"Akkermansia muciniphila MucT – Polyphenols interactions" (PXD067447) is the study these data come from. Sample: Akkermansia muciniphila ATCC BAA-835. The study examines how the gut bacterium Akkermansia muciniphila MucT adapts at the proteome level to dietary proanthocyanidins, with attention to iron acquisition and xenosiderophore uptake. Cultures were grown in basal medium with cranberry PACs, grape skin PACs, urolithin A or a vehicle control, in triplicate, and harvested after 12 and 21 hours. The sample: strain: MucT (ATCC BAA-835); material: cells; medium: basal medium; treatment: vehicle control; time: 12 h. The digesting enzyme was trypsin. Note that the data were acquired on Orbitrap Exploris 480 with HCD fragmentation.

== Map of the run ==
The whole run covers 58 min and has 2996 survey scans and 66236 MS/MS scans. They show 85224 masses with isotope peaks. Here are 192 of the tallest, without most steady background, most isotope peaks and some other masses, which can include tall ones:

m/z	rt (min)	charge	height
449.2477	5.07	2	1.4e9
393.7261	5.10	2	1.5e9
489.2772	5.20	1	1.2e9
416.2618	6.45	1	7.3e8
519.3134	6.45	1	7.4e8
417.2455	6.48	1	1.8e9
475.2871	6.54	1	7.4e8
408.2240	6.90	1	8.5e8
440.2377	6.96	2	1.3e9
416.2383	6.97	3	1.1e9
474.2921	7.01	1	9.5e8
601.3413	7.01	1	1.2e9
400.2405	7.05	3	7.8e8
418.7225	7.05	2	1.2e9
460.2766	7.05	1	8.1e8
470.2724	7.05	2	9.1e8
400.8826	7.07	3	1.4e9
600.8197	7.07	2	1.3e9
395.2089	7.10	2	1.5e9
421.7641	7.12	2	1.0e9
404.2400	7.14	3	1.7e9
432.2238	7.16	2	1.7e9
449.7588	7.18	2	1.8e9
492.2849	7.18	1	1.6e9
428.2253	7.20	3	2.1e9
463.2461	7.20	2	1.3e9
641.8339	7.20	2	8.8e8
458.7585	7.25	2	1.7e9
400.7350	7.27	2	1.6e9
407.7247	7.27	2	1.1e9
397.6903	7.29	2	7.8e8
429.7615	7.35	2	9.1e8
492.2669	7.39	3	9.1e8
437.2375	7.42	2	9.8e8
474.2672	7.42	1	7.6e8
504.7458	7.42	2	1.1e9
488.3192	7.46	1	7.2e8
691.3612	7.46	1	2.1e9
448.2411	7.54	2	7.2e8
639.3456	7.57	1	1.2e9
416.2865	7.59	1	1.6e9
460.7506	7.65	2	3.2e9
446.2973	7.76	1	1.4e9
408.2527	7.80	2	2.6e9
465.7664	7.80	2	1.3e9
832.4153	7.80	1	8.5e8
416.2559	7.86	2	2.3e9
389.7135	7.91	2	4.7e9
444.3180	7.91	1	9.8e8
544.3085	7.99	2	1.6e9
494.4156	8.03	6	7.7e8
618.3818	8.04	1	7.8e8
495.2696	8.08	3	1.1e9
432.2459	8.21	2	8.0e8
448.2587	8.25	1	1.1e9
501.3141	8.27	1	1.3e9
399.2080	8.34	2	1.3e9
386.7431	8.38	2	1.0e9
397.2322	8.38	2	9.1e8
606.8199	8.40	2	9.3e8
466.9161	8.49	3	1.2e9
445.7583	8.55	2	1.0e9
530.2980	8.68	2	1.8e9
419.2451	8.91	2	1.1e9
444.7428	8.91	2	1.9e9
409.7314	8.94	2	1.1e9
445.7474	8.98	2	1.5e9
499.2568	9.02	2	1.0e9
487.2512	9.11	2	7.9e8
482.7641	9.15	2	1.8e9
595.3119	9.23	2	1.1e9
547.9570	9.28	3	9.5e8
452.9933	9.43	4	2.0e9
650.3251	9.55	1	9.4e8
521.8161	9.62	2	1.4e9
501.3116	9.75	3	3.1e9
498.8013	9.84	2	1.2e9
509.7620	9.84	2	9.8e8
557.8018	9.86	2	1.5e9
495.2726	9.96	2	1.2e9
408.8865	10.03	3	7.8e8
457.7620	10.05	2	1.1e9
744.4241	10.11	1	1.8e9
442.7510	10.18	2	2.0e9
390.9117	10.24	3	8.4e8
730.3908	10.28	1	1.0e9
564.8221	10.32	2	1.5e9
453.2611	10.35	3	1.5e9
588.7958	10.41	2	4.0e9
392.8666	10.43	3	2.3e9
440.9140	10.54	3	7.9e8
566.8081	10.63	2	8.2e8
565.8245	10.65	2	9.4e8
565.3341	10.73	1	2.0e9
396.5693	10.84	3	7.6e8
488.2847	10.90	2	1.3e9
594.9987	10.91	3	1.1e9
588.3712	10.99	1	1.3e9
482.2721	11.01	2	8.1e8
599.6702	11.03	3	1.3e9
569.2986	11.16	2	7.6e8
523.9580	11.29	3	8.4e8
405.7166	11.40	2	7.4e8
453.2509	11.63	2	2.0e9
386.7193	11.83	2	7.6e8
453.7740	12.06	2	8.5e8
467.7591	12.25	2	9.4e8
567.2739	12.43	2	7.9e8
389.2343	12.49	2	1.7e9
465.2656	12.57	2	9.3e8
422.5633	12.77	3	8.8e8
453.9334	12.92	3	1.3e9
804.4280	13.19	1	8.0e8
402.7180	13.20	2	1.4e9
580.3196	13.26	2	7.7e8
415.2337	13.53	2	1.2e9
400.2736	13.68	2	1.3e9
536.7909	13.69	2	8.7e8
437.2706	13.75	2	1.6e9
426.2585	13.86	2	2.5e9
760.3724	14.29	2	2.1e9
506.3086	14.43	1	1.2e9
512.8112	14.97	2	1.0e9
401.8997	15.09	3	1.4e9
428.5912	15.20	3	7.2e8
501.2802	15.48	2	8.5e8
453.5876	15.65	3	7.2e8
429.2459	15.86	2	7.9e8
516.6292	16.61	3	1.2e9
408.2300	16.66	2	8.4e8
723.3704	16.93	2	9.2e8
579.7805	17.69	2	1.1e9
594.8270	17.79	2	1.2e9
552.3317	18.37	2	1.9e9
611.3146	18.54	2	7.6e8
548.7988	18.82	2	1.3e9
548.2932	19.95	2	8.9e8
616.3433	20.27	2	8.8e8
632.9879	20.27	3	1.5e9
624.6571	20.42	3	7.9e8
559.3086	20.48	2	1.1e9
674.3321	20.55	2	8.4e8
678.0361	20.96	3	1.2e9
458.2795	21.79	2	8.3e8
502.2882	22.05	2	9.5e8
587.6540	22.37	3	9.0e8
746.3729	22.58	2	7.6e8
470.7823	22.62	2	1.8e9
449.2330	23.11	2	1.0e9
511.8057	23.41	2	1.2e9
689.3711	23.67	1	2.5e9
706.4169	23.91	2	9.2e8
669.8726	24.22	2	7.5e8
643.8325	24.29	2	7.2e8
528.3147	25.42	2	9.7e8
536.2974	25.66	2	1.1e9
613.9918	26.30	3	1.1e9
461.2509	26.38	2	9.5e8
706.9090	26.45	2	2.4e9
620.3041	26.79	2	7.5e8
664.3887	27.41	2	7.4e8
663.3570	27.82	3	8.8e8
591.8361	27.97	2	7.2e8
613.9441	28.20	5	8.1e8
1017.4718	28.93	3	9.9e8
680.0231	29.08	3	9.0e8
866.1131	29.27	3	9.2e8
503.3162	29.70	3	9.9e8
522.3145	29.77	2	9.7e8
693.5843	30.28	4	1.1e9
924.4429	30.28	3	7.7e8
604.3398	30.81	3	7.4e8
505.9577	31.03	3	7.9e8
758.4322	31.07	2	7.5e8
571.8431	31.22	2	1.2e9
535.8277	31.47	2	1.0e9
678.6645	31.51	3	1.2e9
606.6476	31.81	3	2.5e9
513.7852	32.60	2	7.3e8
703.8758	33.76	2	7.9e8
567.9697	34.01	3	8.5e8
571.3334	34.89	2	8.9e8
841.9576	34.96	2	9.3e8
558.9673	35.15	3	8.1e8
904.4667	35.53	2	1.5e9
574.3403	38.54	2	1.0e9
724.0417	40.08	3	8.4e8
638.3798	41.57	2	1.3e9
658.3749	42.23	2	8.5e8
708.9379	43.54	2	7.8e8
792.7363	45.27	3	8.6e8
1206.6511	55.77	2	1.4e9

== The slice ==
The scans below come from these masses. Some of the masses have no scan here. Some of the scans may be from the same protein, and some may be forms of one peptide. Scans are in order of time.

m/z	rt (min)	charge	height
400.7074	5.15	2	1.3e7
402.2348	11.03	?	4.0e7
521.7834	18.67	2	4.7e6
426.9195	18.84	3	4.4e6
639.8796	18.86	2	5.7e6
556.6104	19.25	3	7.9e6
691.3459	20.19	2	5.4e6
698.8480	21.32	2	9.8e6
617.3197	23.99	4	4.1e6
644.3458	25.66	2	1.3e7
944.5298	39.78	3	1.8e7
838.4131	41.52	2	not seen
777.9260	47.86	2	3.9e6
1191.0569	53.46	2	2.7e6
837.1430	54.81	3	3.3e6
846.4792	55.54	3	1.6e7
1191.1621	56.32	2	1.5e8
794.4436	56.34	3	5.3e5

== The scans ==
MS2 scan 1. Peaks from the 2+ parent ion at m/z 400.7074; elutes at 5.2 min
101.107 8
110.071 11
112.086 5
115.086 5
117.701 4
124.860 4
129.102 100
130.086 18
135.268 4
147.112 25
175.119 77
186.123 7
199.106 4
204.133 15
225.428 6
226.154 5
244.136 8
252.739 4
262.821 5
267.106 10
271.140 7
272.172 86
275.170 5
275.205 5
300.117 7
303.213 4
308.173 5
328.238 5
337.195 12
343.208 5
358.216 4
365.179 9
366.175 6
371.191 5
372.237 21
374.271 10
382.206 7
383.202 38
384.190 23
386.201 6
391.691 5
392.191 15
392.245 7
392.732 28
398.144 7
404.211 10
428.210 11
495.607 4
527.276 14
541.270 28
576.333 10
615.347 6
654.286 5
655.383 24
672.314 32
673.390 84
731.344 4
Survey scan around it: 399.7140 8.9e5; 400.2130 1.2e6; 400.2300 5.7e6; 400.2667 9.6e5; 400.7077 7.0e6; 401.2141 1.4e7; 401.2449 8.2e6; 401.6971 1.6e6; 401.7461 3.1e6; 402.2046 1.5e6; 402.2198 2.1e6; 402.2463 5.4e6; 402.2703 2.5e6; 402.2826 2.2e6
Marked peaks: {"a1": 101.107, "H immonium": 110.071, "y1-18": 129.102, "y1-17": 130.086, "y1": 147.112, "y2-18": 186.123, "y2": 204.133, "y5^2+": 271.140, "y3": 275.170, "y4-18": 386.201, "prec-17^2+": 392.191, "internal-MHE": 398.144, "y4": 404.211, "y5": 541.270, "y6": 672.314}
Best candidate: KMHEAGK
Confidence in the match: near certain, 99%
From: DJ-1 family protein (Amuc_0946, B2UQP3)

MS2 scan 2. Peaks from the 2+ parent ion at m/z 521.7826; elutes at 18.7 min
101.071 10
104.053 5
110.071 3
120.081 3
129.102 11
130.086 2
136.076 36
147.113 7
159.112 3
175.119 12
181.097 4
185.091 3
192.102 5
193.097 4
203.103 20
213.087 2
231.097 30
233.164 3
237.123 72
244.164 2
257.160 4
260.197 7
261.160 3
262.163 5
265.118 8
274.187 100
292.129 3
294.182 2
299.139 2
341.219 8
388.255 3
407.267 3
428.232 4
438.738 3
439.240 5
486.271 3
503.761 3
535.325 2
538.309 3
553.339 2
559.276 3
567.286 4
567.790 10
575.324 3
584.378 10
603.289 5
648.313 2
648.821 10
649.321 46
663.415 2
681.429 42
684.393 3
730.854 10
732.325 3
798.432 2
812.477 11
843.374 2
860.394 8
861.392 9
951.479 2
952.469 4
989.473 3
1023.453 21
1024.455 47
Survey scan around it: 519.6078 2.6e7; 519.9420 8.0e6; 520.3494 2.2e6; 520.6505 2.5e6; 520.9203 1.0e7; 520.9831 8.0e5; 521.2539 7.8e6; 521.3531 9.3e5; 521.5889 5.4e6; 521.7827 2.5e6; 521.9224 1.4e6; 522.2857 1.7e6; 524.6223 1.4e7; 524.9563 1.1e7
Marked peaks: {"Q immonium": 101.071, "M immonium": 104.053, "y1-18": 129.102, "y1-17": 130.086, "y1": 147.113, "a2": 203.103, "b2-18": 213.087, "b2": 231.097, "y4^2+": 244.164, "y2-18": 257.160, "internal-PPV": 294.182, "y6^2+": 341.219, "y3": 388.255, "internal-PPVI": 407.267, "internal-PPVIQ": 535.325, "y5": 584.378, "y6": 681.429, "y7": 812.477}
Best candidate: TEMPPVIQK
Confidence in the match: near certain, 99%
From: Uncharacterized protein (Amuc_0131, B2ULT1)

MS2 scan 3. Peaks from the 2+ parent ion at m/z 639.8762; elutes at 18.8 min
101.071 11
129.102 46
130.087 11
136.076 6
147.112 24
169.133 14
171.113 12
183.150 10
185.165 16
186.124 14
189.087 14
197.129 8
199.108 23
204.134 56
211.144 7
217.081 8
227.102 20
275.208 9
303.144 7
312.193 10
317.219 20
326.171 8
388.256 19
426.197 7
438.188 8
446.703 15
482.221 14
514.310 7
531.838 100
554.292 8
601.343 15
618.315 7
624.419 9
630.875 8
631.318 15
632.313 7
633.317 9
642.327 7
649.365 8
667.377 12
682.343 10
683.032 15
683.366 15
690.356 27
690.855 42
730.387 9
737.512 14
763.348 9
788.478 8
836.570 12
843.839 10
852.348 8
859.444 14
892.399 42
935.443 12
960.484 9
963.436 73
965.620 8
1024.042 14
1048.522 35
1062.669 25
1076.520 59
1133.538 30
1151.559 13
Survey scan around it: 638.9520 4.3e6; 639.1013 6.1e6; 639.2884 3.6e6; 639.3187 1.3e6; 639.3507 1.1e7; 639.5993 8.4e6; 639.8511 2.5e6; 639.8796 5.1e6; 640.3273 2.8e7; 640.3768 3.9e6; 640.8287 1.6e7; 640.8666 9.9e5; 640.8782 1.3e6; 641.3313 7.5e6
Marked peaks: {"y1-18": 129.102, "y1-17": 130.087, "y1": 147.112, "a2": 189.087, "b2": 217.081, "y2": 275.208, "internal-PEV": 326.171, "y9^2+": 531.838, "y5": 624.419, "prec-18^2+": 630.875, "y6": 737.512, "y7": 836.570, "y8": 965.620, "y9": 1062.669}
Best candidate: DTPEVIHLVKK
Confidence in the match: near certain, 99%
From: DJ-1 family protein (Amuc_0946, B2UQP3)
Probable second peptide in the scan: YRTPNMEALGK (2+, m/z 640.33): y2 204.134, y3 317.219, y4 388.256, b5 632.313, b7 892.399, y9 960.484, b8 963.436, b9 1076.520, b10 1133.538

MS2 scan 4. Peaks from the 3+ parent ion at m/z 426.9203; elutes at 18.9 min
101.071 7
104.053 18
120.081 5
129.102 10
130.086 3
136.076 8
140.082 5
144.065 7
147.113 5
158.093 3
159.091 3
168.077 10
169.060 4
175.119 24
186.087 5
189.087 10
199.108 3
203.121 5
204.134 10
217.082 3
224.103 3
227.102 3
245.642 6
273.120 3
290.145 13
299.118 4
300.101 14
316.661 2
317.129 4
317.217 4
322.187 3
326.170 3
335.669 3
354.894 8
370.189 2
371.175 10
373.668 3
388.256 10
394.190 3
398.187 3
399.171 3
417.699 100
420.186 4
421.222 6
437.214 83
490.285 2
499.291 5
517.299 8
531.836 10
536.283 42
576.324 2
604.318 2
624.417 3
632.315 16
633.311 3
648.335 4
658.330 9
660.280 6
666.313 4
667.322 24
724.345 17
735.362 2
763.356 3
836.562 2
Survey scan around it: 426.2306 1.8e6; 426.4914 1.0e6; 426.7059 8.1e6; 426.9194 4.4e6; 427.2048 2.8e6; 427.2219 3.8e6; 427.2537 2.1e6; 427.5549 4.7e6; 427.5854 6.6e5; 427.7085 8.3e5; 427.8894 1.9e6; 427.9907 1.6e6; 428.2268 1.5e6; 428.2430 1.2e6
The same neutral mass as scan 3, in a different charge state and at about the same time. Shared peaks include scan 3's b2, y1, y5 and y9^2+.
Marked peaks: {"y1-18": 129.102, "y1-17": 130.086, "y1": 147.113, "a2": 189.087, "b2": 217.082, "y9^3+": 354.894, "y9^2+": 531.836, "y5": 624.417}
Best candidate: DTPEVIHLVKK
Confidence in the match: very likely, 90%
From: DJ-1 family protein (Amuc_0946, B2UQP3)
Probable second peptide in the scan: QGMVFDR (2+, m/z 426.71): y1 175.119, b2 186.087, y2 290.145, b3 317.129, y3 437.214, y4 536.283, y5 667.322, y6 724.345

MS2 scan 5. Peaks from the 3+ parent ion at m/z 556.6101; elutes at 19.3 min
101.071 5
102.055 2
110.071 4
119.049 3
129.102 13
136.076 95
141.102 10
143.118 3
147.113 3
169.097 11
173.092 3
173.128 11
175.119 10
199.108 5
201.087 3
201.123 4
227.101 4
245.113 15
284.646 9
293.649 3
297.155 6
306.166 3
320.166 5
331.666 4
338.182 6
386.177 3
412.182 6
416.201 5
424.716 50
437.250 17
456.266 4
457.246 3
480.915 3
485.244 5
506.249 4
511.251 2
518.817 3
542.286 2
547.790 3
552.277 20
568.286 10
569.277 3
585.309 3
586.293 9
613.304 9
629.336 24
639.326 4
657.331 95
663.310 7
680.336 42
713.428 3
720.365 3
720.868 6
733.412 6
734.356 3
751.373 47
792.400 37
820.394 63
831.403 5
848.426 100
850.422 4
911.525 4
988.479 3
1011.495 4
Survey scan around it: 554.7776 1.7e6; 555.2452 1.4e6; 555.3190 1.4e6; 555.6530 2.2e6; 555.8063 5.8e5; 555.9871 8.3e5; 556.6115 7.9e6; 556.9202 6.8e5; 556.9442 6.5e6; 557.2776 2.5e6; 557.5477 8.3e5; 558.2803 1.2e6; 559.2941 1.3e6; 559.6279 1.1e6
Marked peaks: {"Q immonium": 101.071, "Y immonium": 136.076, "internal-PA-28": 141.102, "internal-PA": 169.097, "internal-TA": 173.092, "internal-VT-28": 173.128, "y1": 175.119, "internal-VT": 201.123, "b5-18^2+": 284.646, "b5^2+": 293.649, "internal-PAQ": 297.155, "b6-18^2+": 320.166, "y5-18^2+": 331.666, "y2": 338.182, "b3": 386.177, "internal-PAQD": 412.182, "y7-17^2+": 416.201, "y7^2+": 424.716, "y3": 437.250, "b4": 485.244, "y8^2+": 506.249, "internal-PAQDV": 511.251, "y4": 552.277, "b5-18": 568.286, "b5": 586.293, "a6": 629.336, "b6-18": 639.326, "b6": 657.331, "y5-17": 663.310, "y5": 680.336, "y6": 751.373, "a7": 792.400, "b7": 820.394, "y7-17": 831.403, "y7": 848.426, "b9": 988.479, "y8": 1011.495}
Best candidate: DRNVTAYPAQDVYR
Confidence in the match: near certain, 99%
From: DJ-1 family protein (Amuc_0946, B2UQP3)

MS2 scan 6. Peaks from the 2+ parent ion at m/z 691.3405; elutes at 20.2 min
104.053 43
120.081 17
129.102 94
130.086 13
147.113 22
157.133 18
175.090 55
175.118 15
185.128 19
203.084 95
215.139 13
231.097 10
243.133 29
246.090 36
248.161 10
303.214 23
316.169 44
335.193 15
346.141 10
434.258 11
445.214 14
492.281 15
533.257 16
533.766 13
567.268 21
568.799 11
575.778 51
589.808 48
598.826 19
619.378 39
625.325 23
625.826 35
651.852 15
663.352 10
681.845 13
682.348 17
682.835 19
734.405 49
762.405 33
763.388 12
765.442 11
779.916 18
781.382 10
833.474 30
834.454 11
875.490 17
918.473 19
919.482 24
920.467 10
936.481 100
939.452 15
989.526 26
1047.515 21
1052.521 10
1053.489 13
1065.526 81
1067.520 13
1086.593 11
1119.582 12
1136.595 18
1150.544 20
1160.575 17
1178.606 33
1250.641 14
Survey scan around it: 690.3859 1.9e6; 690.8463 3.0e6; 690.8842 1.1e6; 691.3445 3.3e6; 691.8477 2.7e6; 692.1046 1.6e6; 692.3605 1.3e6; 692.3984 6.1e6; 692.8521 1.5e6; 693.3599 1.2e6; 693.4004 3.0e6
Marked peaks: {"M immonium": 104.053, "F immonium": 120.081, "y1-18": 129.102, "y1-17": 130.086, "y1": 147.113, "b2": 246.090, "y9^2+": 568.799, "y10^2+": 625.826, "prec-18^2+": 682.348, "prec-17^2+": 682.835, "y6": 762.405, "y7": 875.490, "y8": 989.526, "y9-17": 1119.582, "y9": 1136.595, "y10": 1250.641}
Best candidate: MNFNLTEEQKK
Confidence in the match: near certain, 99%
From: Uncharacterized protein (Amuc_0131, B2ULT1)

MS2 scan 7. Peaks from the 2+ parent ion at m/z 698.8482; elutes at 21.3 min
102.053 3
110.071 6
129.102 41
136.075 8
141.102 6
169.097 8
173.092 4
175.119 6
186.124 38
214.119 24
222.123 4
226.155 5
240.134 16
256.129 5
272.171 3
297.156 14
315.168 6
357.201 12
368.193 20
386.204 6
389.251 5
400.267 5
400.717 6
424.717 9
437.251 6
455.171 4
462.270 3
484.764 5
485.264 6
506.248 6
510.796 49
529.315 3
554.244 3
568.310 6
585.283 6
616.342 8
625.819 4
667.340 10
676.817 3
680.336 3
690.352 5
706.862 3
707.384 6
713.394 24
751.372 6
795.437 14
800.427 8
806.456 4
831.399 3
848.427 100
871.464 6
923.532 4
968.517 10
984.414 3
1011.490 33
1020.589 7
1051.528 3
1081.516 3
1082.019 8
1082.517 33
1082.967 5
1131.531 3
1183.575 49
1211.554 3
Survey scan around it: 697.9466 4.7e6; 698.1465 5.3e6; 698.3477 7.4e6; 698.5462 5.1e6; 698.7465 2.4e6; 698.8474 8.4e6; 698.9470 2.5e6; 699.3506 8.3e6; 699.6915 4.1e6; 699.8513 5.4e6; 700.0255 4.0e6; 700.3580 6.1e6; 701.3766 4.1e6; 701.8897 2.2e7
Against scan 5, the neutral mass is about 271.13 Da lighter. The peaks in common include that scan's y1, y3, y5, y6, y7, y7^2+, y8 and y8^2+. Moved by the same mass: that scan's b4 to 214.119 (b2 here), b5 to 315.168 (b3 here), b6 to 386.204 (b4 here).
Marked peaks: {"Y immonium": 136.075, "internal-PA-28": 141.102, "internal-PA": 169.097, "internal-TA": 173.092, "y1": 175.119, "a2": 186.124, "b2": 214.119, "b3-18": 297.156, "b3": 315.168, "b4-18": 368.193, "b4": 386.204, "y7^2+": 424.717, "y3": 437.251, "y8^2+": 506.248, "y5": 680.336, "y6": 751.372, "y7-17": 831.399, "y7": 848.427, "y8": 1011.490, "y9": 1082.517, "y10": 1183.575}
Best candidate: NVTAYPAQDVYR
Confidence in the match: near certain, 99%
From: DJ-1 family protein (Amuc_0946, B2UQP3)

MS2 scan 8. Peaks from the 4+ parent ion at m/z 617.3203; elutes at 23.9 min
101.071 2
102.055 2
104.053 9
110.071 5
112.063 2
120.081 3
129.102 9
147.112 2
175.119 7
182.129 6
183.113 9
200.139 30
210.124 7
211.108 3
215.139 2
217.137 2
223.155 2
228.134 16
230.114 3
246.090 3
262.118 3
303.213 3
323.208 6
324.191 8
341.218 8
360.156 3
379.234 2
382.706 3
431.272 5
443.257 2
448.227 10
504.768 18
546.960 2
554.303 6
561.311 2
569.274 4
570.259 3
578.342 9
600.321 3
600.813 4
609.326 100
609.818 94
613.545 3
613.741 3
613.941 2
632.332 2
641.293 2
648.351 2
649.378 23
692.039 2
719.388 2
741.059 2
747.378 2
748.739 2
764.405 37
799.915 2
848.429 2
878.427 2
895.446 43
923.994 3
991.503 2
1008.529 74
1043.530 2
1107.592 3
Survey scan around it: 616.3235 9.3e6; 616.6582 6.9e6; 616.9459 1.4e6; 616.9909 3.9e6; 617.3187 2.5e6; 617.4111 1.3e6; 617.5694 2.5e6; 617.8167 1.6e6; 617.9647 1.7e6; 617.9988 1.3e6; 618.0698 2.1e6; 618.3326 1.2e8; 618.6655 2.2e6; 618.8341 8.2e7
Marked peaks: {"Q immonium": 101.071, "E immonium": 102.055, "M immonium": 104.053, "F immonium": 120.081, "y1-18": 129.102, "y1": 147.112, "b2": 246.090, "y6": 648.351, "y19^3+": 692.039, "y7": 719.388, "y20^3+": 741.059, "y8": 848.429, "y17^2+": 923.994}
Best candidate: MNFNLTEEQKKAALEAGKQGMK
Confidence in the match: very likely, 90%
From: Uncharacterized protein (Amuc_0131, B2ULT1)

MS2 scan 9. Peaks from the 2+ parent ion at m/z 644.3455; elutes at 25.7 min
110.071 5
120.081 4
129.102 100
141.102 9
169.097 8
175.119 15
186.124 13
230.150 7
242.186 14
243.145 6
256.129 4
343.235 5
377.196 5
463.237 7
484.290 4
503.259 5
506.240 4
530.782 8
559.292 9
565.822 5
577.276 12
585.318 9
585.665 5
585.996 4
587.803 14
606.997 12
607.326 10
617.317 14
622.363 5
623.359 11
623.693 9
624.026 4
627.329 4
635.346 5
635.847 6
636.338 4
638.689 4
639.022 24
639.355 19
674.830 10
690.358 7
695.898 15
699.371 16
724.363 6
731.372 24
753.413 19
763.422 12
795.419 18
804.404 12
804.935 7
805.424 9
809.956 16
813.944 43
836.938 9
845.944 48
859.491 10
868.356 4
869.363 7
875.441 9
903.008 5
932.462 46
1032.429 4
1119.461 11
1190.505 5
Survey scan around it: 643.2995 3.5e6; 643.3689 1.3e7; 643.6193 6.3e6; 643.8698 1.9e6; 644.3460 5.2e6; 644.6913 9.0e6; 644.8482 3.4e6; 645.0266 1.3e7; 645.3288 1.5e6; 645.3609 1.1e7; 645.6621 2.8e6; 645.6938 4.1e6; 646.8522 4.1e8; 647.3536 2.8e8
Marked peaks: {"H immonium": 110.071, "y1": 175.119, "y9^2+": 530.782, "y10^2+": 587.803, "prec-18^2+": 635.346, "prec-18^2+ M+1": 635.847, "y8": 932.462}
Best candidate: LNKHYASVAER
Confidence in the match: toss-up, 60%
From: Porin (CXU22_10065, A0A2N8HAU6), if the peptide is right

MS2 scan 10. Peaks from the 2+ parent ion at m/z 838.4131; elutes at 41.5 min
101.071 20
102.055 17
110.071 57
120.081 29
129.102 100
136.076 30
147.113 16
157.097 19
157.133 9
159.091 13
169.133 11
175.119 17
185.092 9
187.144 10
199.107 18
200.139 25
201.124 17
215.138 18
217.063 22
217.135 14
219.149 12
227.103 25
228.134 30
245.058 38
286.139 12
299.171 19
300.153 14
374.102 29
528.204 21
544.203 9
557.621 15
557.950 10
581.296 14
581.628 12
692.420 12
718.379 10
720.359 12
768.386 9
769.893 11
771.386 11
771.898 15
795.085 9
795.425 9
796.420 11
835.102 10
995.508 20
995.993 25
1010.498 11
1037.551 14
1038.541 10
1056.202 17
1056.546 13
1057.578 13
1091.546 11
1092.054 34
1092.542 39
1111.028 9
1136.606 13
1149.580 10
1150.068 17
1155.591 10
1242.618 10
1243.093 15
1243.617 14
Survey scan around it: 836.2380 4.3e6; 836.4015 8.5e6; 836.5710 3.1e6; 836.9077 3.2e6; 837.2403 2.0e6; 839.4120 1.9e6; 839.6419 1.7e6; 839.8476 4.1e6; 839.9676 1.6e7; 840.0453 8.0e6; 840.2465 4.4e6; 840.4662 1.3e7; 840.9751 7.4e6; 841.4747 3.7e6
Marked peaks: -
Best candidate: none found

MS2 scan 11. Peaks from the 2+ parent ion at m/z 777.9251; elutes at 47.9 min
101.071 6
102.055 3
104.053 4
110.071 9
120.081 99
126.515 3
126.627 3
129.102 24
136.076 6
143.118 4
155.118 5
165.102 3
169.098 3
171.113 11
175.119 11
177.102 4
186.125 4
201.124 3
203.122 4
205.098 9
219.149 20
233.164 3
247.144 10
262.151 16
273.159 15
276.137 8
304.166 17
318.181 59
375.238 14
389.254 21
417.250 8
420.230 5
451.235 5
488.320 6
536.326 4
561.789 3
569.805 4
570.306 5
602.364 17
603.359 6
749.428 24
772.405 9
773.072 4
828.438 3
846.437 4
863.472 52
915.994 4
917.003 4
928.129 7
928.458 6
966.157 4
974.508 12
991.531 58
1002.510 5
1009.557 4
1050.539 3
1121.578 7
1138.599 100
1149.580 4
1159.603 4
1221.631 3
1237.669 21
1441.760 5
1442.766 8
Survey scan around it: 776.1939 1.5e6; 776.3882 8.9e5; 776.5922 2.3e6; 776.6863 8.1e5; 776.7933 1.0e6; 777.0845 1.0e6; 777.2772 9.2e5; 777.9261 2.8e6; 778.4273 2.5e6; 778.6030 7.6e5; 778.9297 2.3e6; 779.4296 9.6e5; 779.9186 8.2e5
Marked peaks: {"Q immonium": 101.071, "F immonium": 120.081, "a2": 143.118, "b2": 171.113, "y1": 175.119, "internal-GF-28": 177.102, "internal-LS": 201.124, "internal-GF": 205.098, "internal-FV-28": 219.149, "internal-FV": 247.144, "y2": 262.151, "internal-FQ": 276.137, "internal-GFV": 304.166, "b3": 318.181, "y3": 375.238, "a4": 389.254, "b4": 417.250, "internal-GFVF": 451.235, "y4": 488.320, "y9^2+": 569.805, "y9^2+ M+1": 570.306, "y5": 602.364, "y6": 749.428, "y7": 863.472, "y8-17": 974.508, "y8": 991.531, "y9-17": 1121.578, "y9": 1138.599, "y10": 1237.669, "y12": 1441.760, "y12 M+1": 1442.766}
Best candidate: IGFVFQNFNLLSR
Confidence in the match: near certain, 99%
From: ABC transporter related (Amuc_0103, B2ULQ4)

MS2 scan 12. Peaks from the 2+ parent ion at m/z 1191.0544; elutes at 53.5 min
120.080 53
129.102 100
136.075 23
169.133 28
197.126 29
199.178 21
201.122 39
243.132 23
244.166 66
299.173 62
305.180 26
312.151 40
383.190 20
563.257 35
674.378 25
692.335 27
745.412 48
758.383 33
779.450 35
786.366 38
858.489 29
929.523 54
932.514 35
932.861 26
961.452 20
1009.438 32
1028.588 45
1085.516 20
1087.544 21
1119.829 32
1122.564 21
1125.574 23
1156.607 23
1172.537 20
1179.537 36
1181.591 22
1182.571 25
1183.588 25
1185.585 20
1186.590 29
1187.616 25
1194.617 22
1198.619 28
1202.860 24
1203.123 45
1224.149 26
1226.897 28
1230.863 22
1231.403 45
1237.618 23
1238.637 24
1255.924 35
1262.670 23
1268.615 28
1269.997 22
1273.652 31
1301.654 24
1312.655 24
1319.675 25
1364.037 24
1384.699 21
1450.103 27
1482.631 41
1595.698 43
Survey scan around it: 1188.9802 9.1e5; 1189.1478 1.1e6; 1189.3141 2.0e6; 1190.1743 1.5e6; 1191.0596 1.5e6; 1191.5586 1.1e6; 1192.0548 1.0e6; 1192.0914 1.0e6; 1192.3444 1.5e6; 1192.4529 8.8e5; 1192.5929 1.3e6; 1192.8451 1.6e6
Marked peaks: {"b3": 299.173, "y5": 563.257, "b8": 786.366, "y9": 1009.438, "y11": 1179.537, "y13": 1482.631, "y14": 1595.698}
Best candidate: AINMADGLIC[+71.0371]EGISDMLSKDDV
Confidence in the match: toss-up, 40%
From: ABC transporter related (Amuc_0103, B2ULQ4), if the peptide is right

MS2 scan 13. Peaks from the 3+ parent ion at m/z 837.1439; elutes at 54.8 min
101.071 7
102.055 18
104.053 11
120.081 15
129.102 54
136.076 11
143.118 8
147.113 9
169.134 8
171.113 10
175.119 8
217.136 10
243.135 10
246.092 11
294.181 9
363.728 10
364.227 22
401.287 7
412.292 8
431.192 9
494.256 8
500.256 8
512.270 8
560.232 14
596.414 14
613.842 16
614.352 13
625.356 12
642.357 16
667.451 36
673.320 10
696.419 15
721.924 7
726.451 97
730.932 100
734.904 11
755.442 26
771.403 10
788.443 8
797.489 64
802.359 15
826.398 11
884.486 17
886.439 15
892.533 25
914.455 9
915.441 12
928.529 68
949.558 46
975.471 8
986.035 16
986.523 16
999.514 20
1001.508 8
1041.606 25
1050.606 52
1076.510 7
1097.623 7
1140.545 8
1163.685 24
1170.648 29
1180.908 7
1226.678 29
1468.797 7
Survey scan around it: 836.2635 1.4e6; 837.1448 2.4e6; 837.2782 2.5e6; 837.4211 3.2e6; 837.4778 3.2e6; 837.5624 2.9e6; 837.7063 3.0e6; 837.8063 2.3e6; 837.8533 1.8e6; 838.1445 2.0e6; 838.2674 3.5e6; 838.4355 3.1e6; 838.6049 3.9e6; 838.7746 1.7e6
Marked peaks: {"E immonium": 102.055, "M immonium": 104.053, "F immonium": 120.081, "y1": 175.119, "y6^2+": 363.728, "y3": 401.287, "b4": 412.292, "internal-PGFE": 431.192, "internal-PGFEE": 560.232, "b6": 596.414, "b12^2+": 613.842, "b7": 667.451, "internal-PGFEEI": 673.320, "y6": 726.451, "b14^2+": 734.904, "y7": 797.489, "y8": 928.529, "y9": 1041.606, "y10": 1170.648, "b12": 1226.678, "b14": 1468.797}
Best candidate: KVAILAAPGFEEIELMAPLDILR
Confidence in the match: near certain, 99%
From: DJ-1 family protein (Amuc_0946, B2UQP3)

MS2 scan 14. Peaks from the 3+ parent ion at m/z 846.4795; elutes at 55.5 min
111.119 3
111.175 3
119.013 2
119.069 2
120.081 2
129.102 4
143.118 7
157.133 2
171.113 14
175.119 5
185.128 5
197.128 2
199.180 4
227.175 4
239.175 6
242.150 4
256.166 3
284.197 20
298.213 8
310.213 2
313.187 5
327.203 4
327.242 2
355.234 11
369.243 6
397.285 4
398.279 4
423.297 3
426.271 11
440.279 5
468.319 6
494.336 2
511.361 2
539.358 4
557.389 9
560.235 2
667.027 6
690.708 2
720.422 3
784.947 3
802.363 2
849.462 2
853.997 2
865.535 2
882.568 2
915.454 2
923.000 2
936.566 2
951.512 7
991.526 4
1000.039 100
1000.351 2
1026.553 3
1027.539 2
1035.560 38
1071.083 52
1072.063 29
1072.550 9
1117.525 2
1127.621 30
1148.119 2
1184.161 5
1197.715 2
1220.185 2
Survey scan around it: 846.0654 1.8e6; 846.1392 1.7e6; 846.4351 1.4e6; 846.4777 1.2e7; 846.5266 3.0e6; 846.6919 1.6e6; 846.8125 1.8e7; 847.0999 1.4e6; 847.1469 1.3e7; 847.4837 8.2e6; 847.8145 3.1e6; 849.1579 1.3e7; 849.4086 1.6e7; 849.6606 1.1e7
Marked peaks: {"F immonium": 120.081, "a2": 143.118, "internal-AI-28": 157.133, "b2": 171.113, "y1": 175.119, "internal-AI": 185.128, "internal-IL-28": 199.180, "internal-IL": 227.175, "internal-LAA": 256.166, "b3": 284.197, "internal-AIL": 298.213, "b4": 397.285, "b5": 468.319, "a6": 511.361, "b6": 539.358, "y4": 557.389, "internal-PGFEE": 560.235, "y12^2+": 720.422, "y13^2+": 784.947, "y14^2+": 849.462, "y7-17": 865.535, "y15^2+": 923.000, "y8-17": 936.566, "y16^2+": 951.512, "y17-17^2+": 991.526, "y17^2+": 1000.039, "y18-18^2+": 1026.553, "y18^2+": 1035.560, "y19^2+": 1071.083, "y20^2+": 1127.621, "y21^2+": 1184.161, "y10": 1197.715}
Best candidate: VAILAAPGFEEIELMAPLDILRR
Confidence in the match: near certain, 99%
From: DJ-1 family protein (Amuc_0946, B2UQP3)

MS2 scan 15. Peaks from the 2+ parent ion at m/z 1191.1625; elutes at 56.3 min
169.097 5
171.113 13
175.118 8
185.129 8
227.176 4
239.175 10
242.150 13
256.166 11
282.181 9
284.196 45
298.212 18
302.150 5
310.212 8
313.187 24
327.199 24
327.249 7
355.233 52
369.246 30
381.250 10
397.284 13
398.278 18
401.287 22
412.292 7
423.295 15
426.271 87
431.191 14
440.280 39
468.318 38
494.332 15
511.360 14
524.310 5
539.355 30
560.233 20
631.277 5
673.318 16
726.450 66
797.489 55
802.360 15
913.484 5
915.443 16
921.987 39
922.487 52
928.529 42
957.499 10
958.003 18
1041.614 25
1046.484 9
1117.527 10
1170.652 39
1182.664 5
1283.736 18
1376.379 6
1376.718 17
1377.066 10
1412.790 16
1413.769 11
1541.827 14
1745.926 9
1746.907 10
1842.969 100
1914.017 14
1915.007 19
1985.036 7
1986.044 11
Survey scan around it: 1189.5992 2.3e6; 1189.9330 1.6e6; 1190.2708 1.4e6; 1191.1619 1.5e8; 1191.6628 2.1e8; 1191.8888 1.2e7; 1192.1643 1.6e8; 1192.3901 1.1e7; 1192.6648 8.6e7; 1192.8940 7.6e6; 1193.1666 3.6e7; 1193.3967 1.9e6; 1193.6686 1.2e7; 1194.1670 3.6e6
Against scan 13, this peptide measures about 128.10 Da lighter. Shared peaks include that scan's y1, y3, y6, y7, y8, y9 and y10. Moved by the same mass: scan 13's b4 to 284.196 (b3 here), b6 to 468.318 (b5 here), b7 to 539.355 (b6 here).
Marked peaks: {"internal-AP": 169.097, "b2": 171.113, "y1": 175.118, "internal-AI": 185.129, "internal-IL": 227.176, "internal-LAA": 256.166, "internal-APL": 282.181, "b3": 284.196, "internal-AIL": 298.212, "internal-PGF": 302.150, "b4": 397.284, "y3": 401.287, "internal-PGFE": 431.191, "b5": 468.318, "a6": 511.360, "b6": 539.355, "internal-PGFEE": 560.233, "internal-PGFEEI": 673.318, "y6": 726.450, "y7": 797.489, "y16-17^2+": 913.484, "y16^2+": 921.987, "y16^2+ M+1": 922.487, "y8": 928.529, "y17^2+": 957.499, "y17^2+ M+1": 958.003, "y9": 1041.614, "y10": 1170.652, "y11": 1283.736, "y12": 1412.790, "y13": 1541.827, "y15": 1745.926, "y16": 1842.969, "y17": 1914.017, "y17 M+1": 1915.007, "y18": 1985.036, "y18 M+1": 1986.044}
Best candidate: VAILAAPGFEEIELMAPLDILR
Confidence in the match: near certain, 99%
From: DJ-1 family protein (Amuc_0946, B2UQP3)

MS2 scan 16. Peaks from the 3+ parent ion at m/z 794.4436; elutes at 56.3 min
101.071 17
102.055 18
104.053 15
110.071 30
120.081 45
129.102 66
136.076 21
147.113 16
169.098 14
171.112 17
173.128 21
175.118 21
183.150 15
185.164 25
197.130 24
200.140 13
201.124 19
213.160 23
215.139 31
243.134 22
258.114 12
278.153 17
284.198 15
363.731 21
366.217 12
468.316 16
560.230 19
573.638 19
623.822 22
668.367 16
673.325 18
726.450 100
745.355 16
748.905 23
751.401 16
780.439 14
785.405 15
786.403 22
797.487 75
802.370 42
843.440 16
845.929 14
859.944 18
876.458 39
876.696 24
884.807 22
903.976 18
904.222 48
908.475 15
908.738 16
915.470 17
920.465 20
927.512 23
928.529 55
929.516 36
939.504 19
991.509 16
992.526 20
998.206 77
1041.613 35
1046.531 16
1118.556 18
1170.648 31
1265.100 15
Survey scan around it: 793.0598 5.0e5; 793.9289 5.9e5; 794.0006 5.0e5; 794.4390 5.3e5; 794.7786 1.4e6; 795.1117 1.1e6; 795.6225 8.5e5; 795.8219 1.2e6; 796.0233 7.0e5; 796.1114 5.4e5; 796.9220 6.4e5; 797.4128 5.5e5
Same neutral mass as scan 15, at another charge and at about the same time. Recurring here: scan 15's b3, b5, y1, y6, y7, y8, y9 and y10.
Marked peaks: {"E immonium": 102.055, "M immonium": 104.053, "F immonium": 120.081, "b2": 171.112, "y1": 175.118, "b3": 284.198, "y6^2+": 363.731, "b5": 468.316, "y6": 726.450, "y7": 797.487, "y8": 928.529, "y9": 1041.613, "y10": 1170.648}
Best candidate: VAILAAPGFEEIELMAPLDILR
Confidence in the match: very likely, 90%
From: DJ-1 family protein (Amuc_0946, B2UQP3)

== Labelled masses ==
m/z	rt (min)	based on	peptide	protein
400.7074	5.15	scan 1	KMHEAGK	DJ-1 family protein (B2UQP3)
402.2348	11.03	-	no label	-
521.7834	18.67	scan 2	TEMPPVIQK	Uncharacterized protein (B2ULT1)
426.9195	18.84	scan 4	DTPEVIHLVKK	DJ-1 family protein (B2UQP3)
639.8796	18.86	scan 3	DTPEVIHLVKK	DJ-1 family protein (B2UQP3)
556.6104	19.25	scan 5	DRNVTAYPAQDVYR	DJ-1 family protein (B2UQP3)
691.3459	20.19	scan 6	MNFNLTEEQKK	Uncharacterized protein (B2ULT1)
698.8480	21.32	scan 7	NVTAYPAQDVYR	DJ-1 family protein (B2UQP3)
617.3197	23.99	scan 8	MNFNLTEEQKKAALEAGKQGMK	Uncharacterized protein (B2ULT1)
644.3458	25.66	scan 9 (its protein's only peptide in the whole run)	LNKHYASVAER (uncertain)	Porin (A0A2N8HAU6), if the peptide is right (rests on one peptide)
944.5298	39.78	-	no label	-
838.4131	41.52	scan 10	no label	-
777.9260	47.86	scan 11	IGFVFQNFNLLSR	ABC transporter related (B2ULQ4)
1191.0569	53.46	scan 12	AINMADGLIC[+71.0371]EGISDMLSKDDV (only a guess)	ABC transporter related (B2ULQ4), if the peptide is right
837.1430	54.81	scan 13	KVAILAAPGFEEIELMAPLDILR	DJ-1 family protein (B2UQP3)
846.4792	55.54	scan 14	VAILAAPGFEEIELMAPLDILRR	DJ-1 family protein (B2UQP3)
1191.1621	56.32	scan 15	VAILAAPGFEEIELMAPLDILR	DJ-1 family protein (B2UQP3)
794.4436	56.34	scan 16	VAILAAPGFEEIELMAPLDILR	DJ-1 family protein (B2UQP3)

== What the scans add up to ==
- Scans 1, 3, 4, 5, 7, 13, 14, 15 and 16: 7 peptides of DJ-1 family protein (Amuc_0946, B2UQP3). These scans cover residues 3-26, 79-95 and 115-128 of its 187 residues.
- Scans 2, 6 and 8: 3 peptides of Uncharacterized protein (Amuc_0131, B2ULT1). These scans cover residues 1-22 and 95-103 of its 108 residues.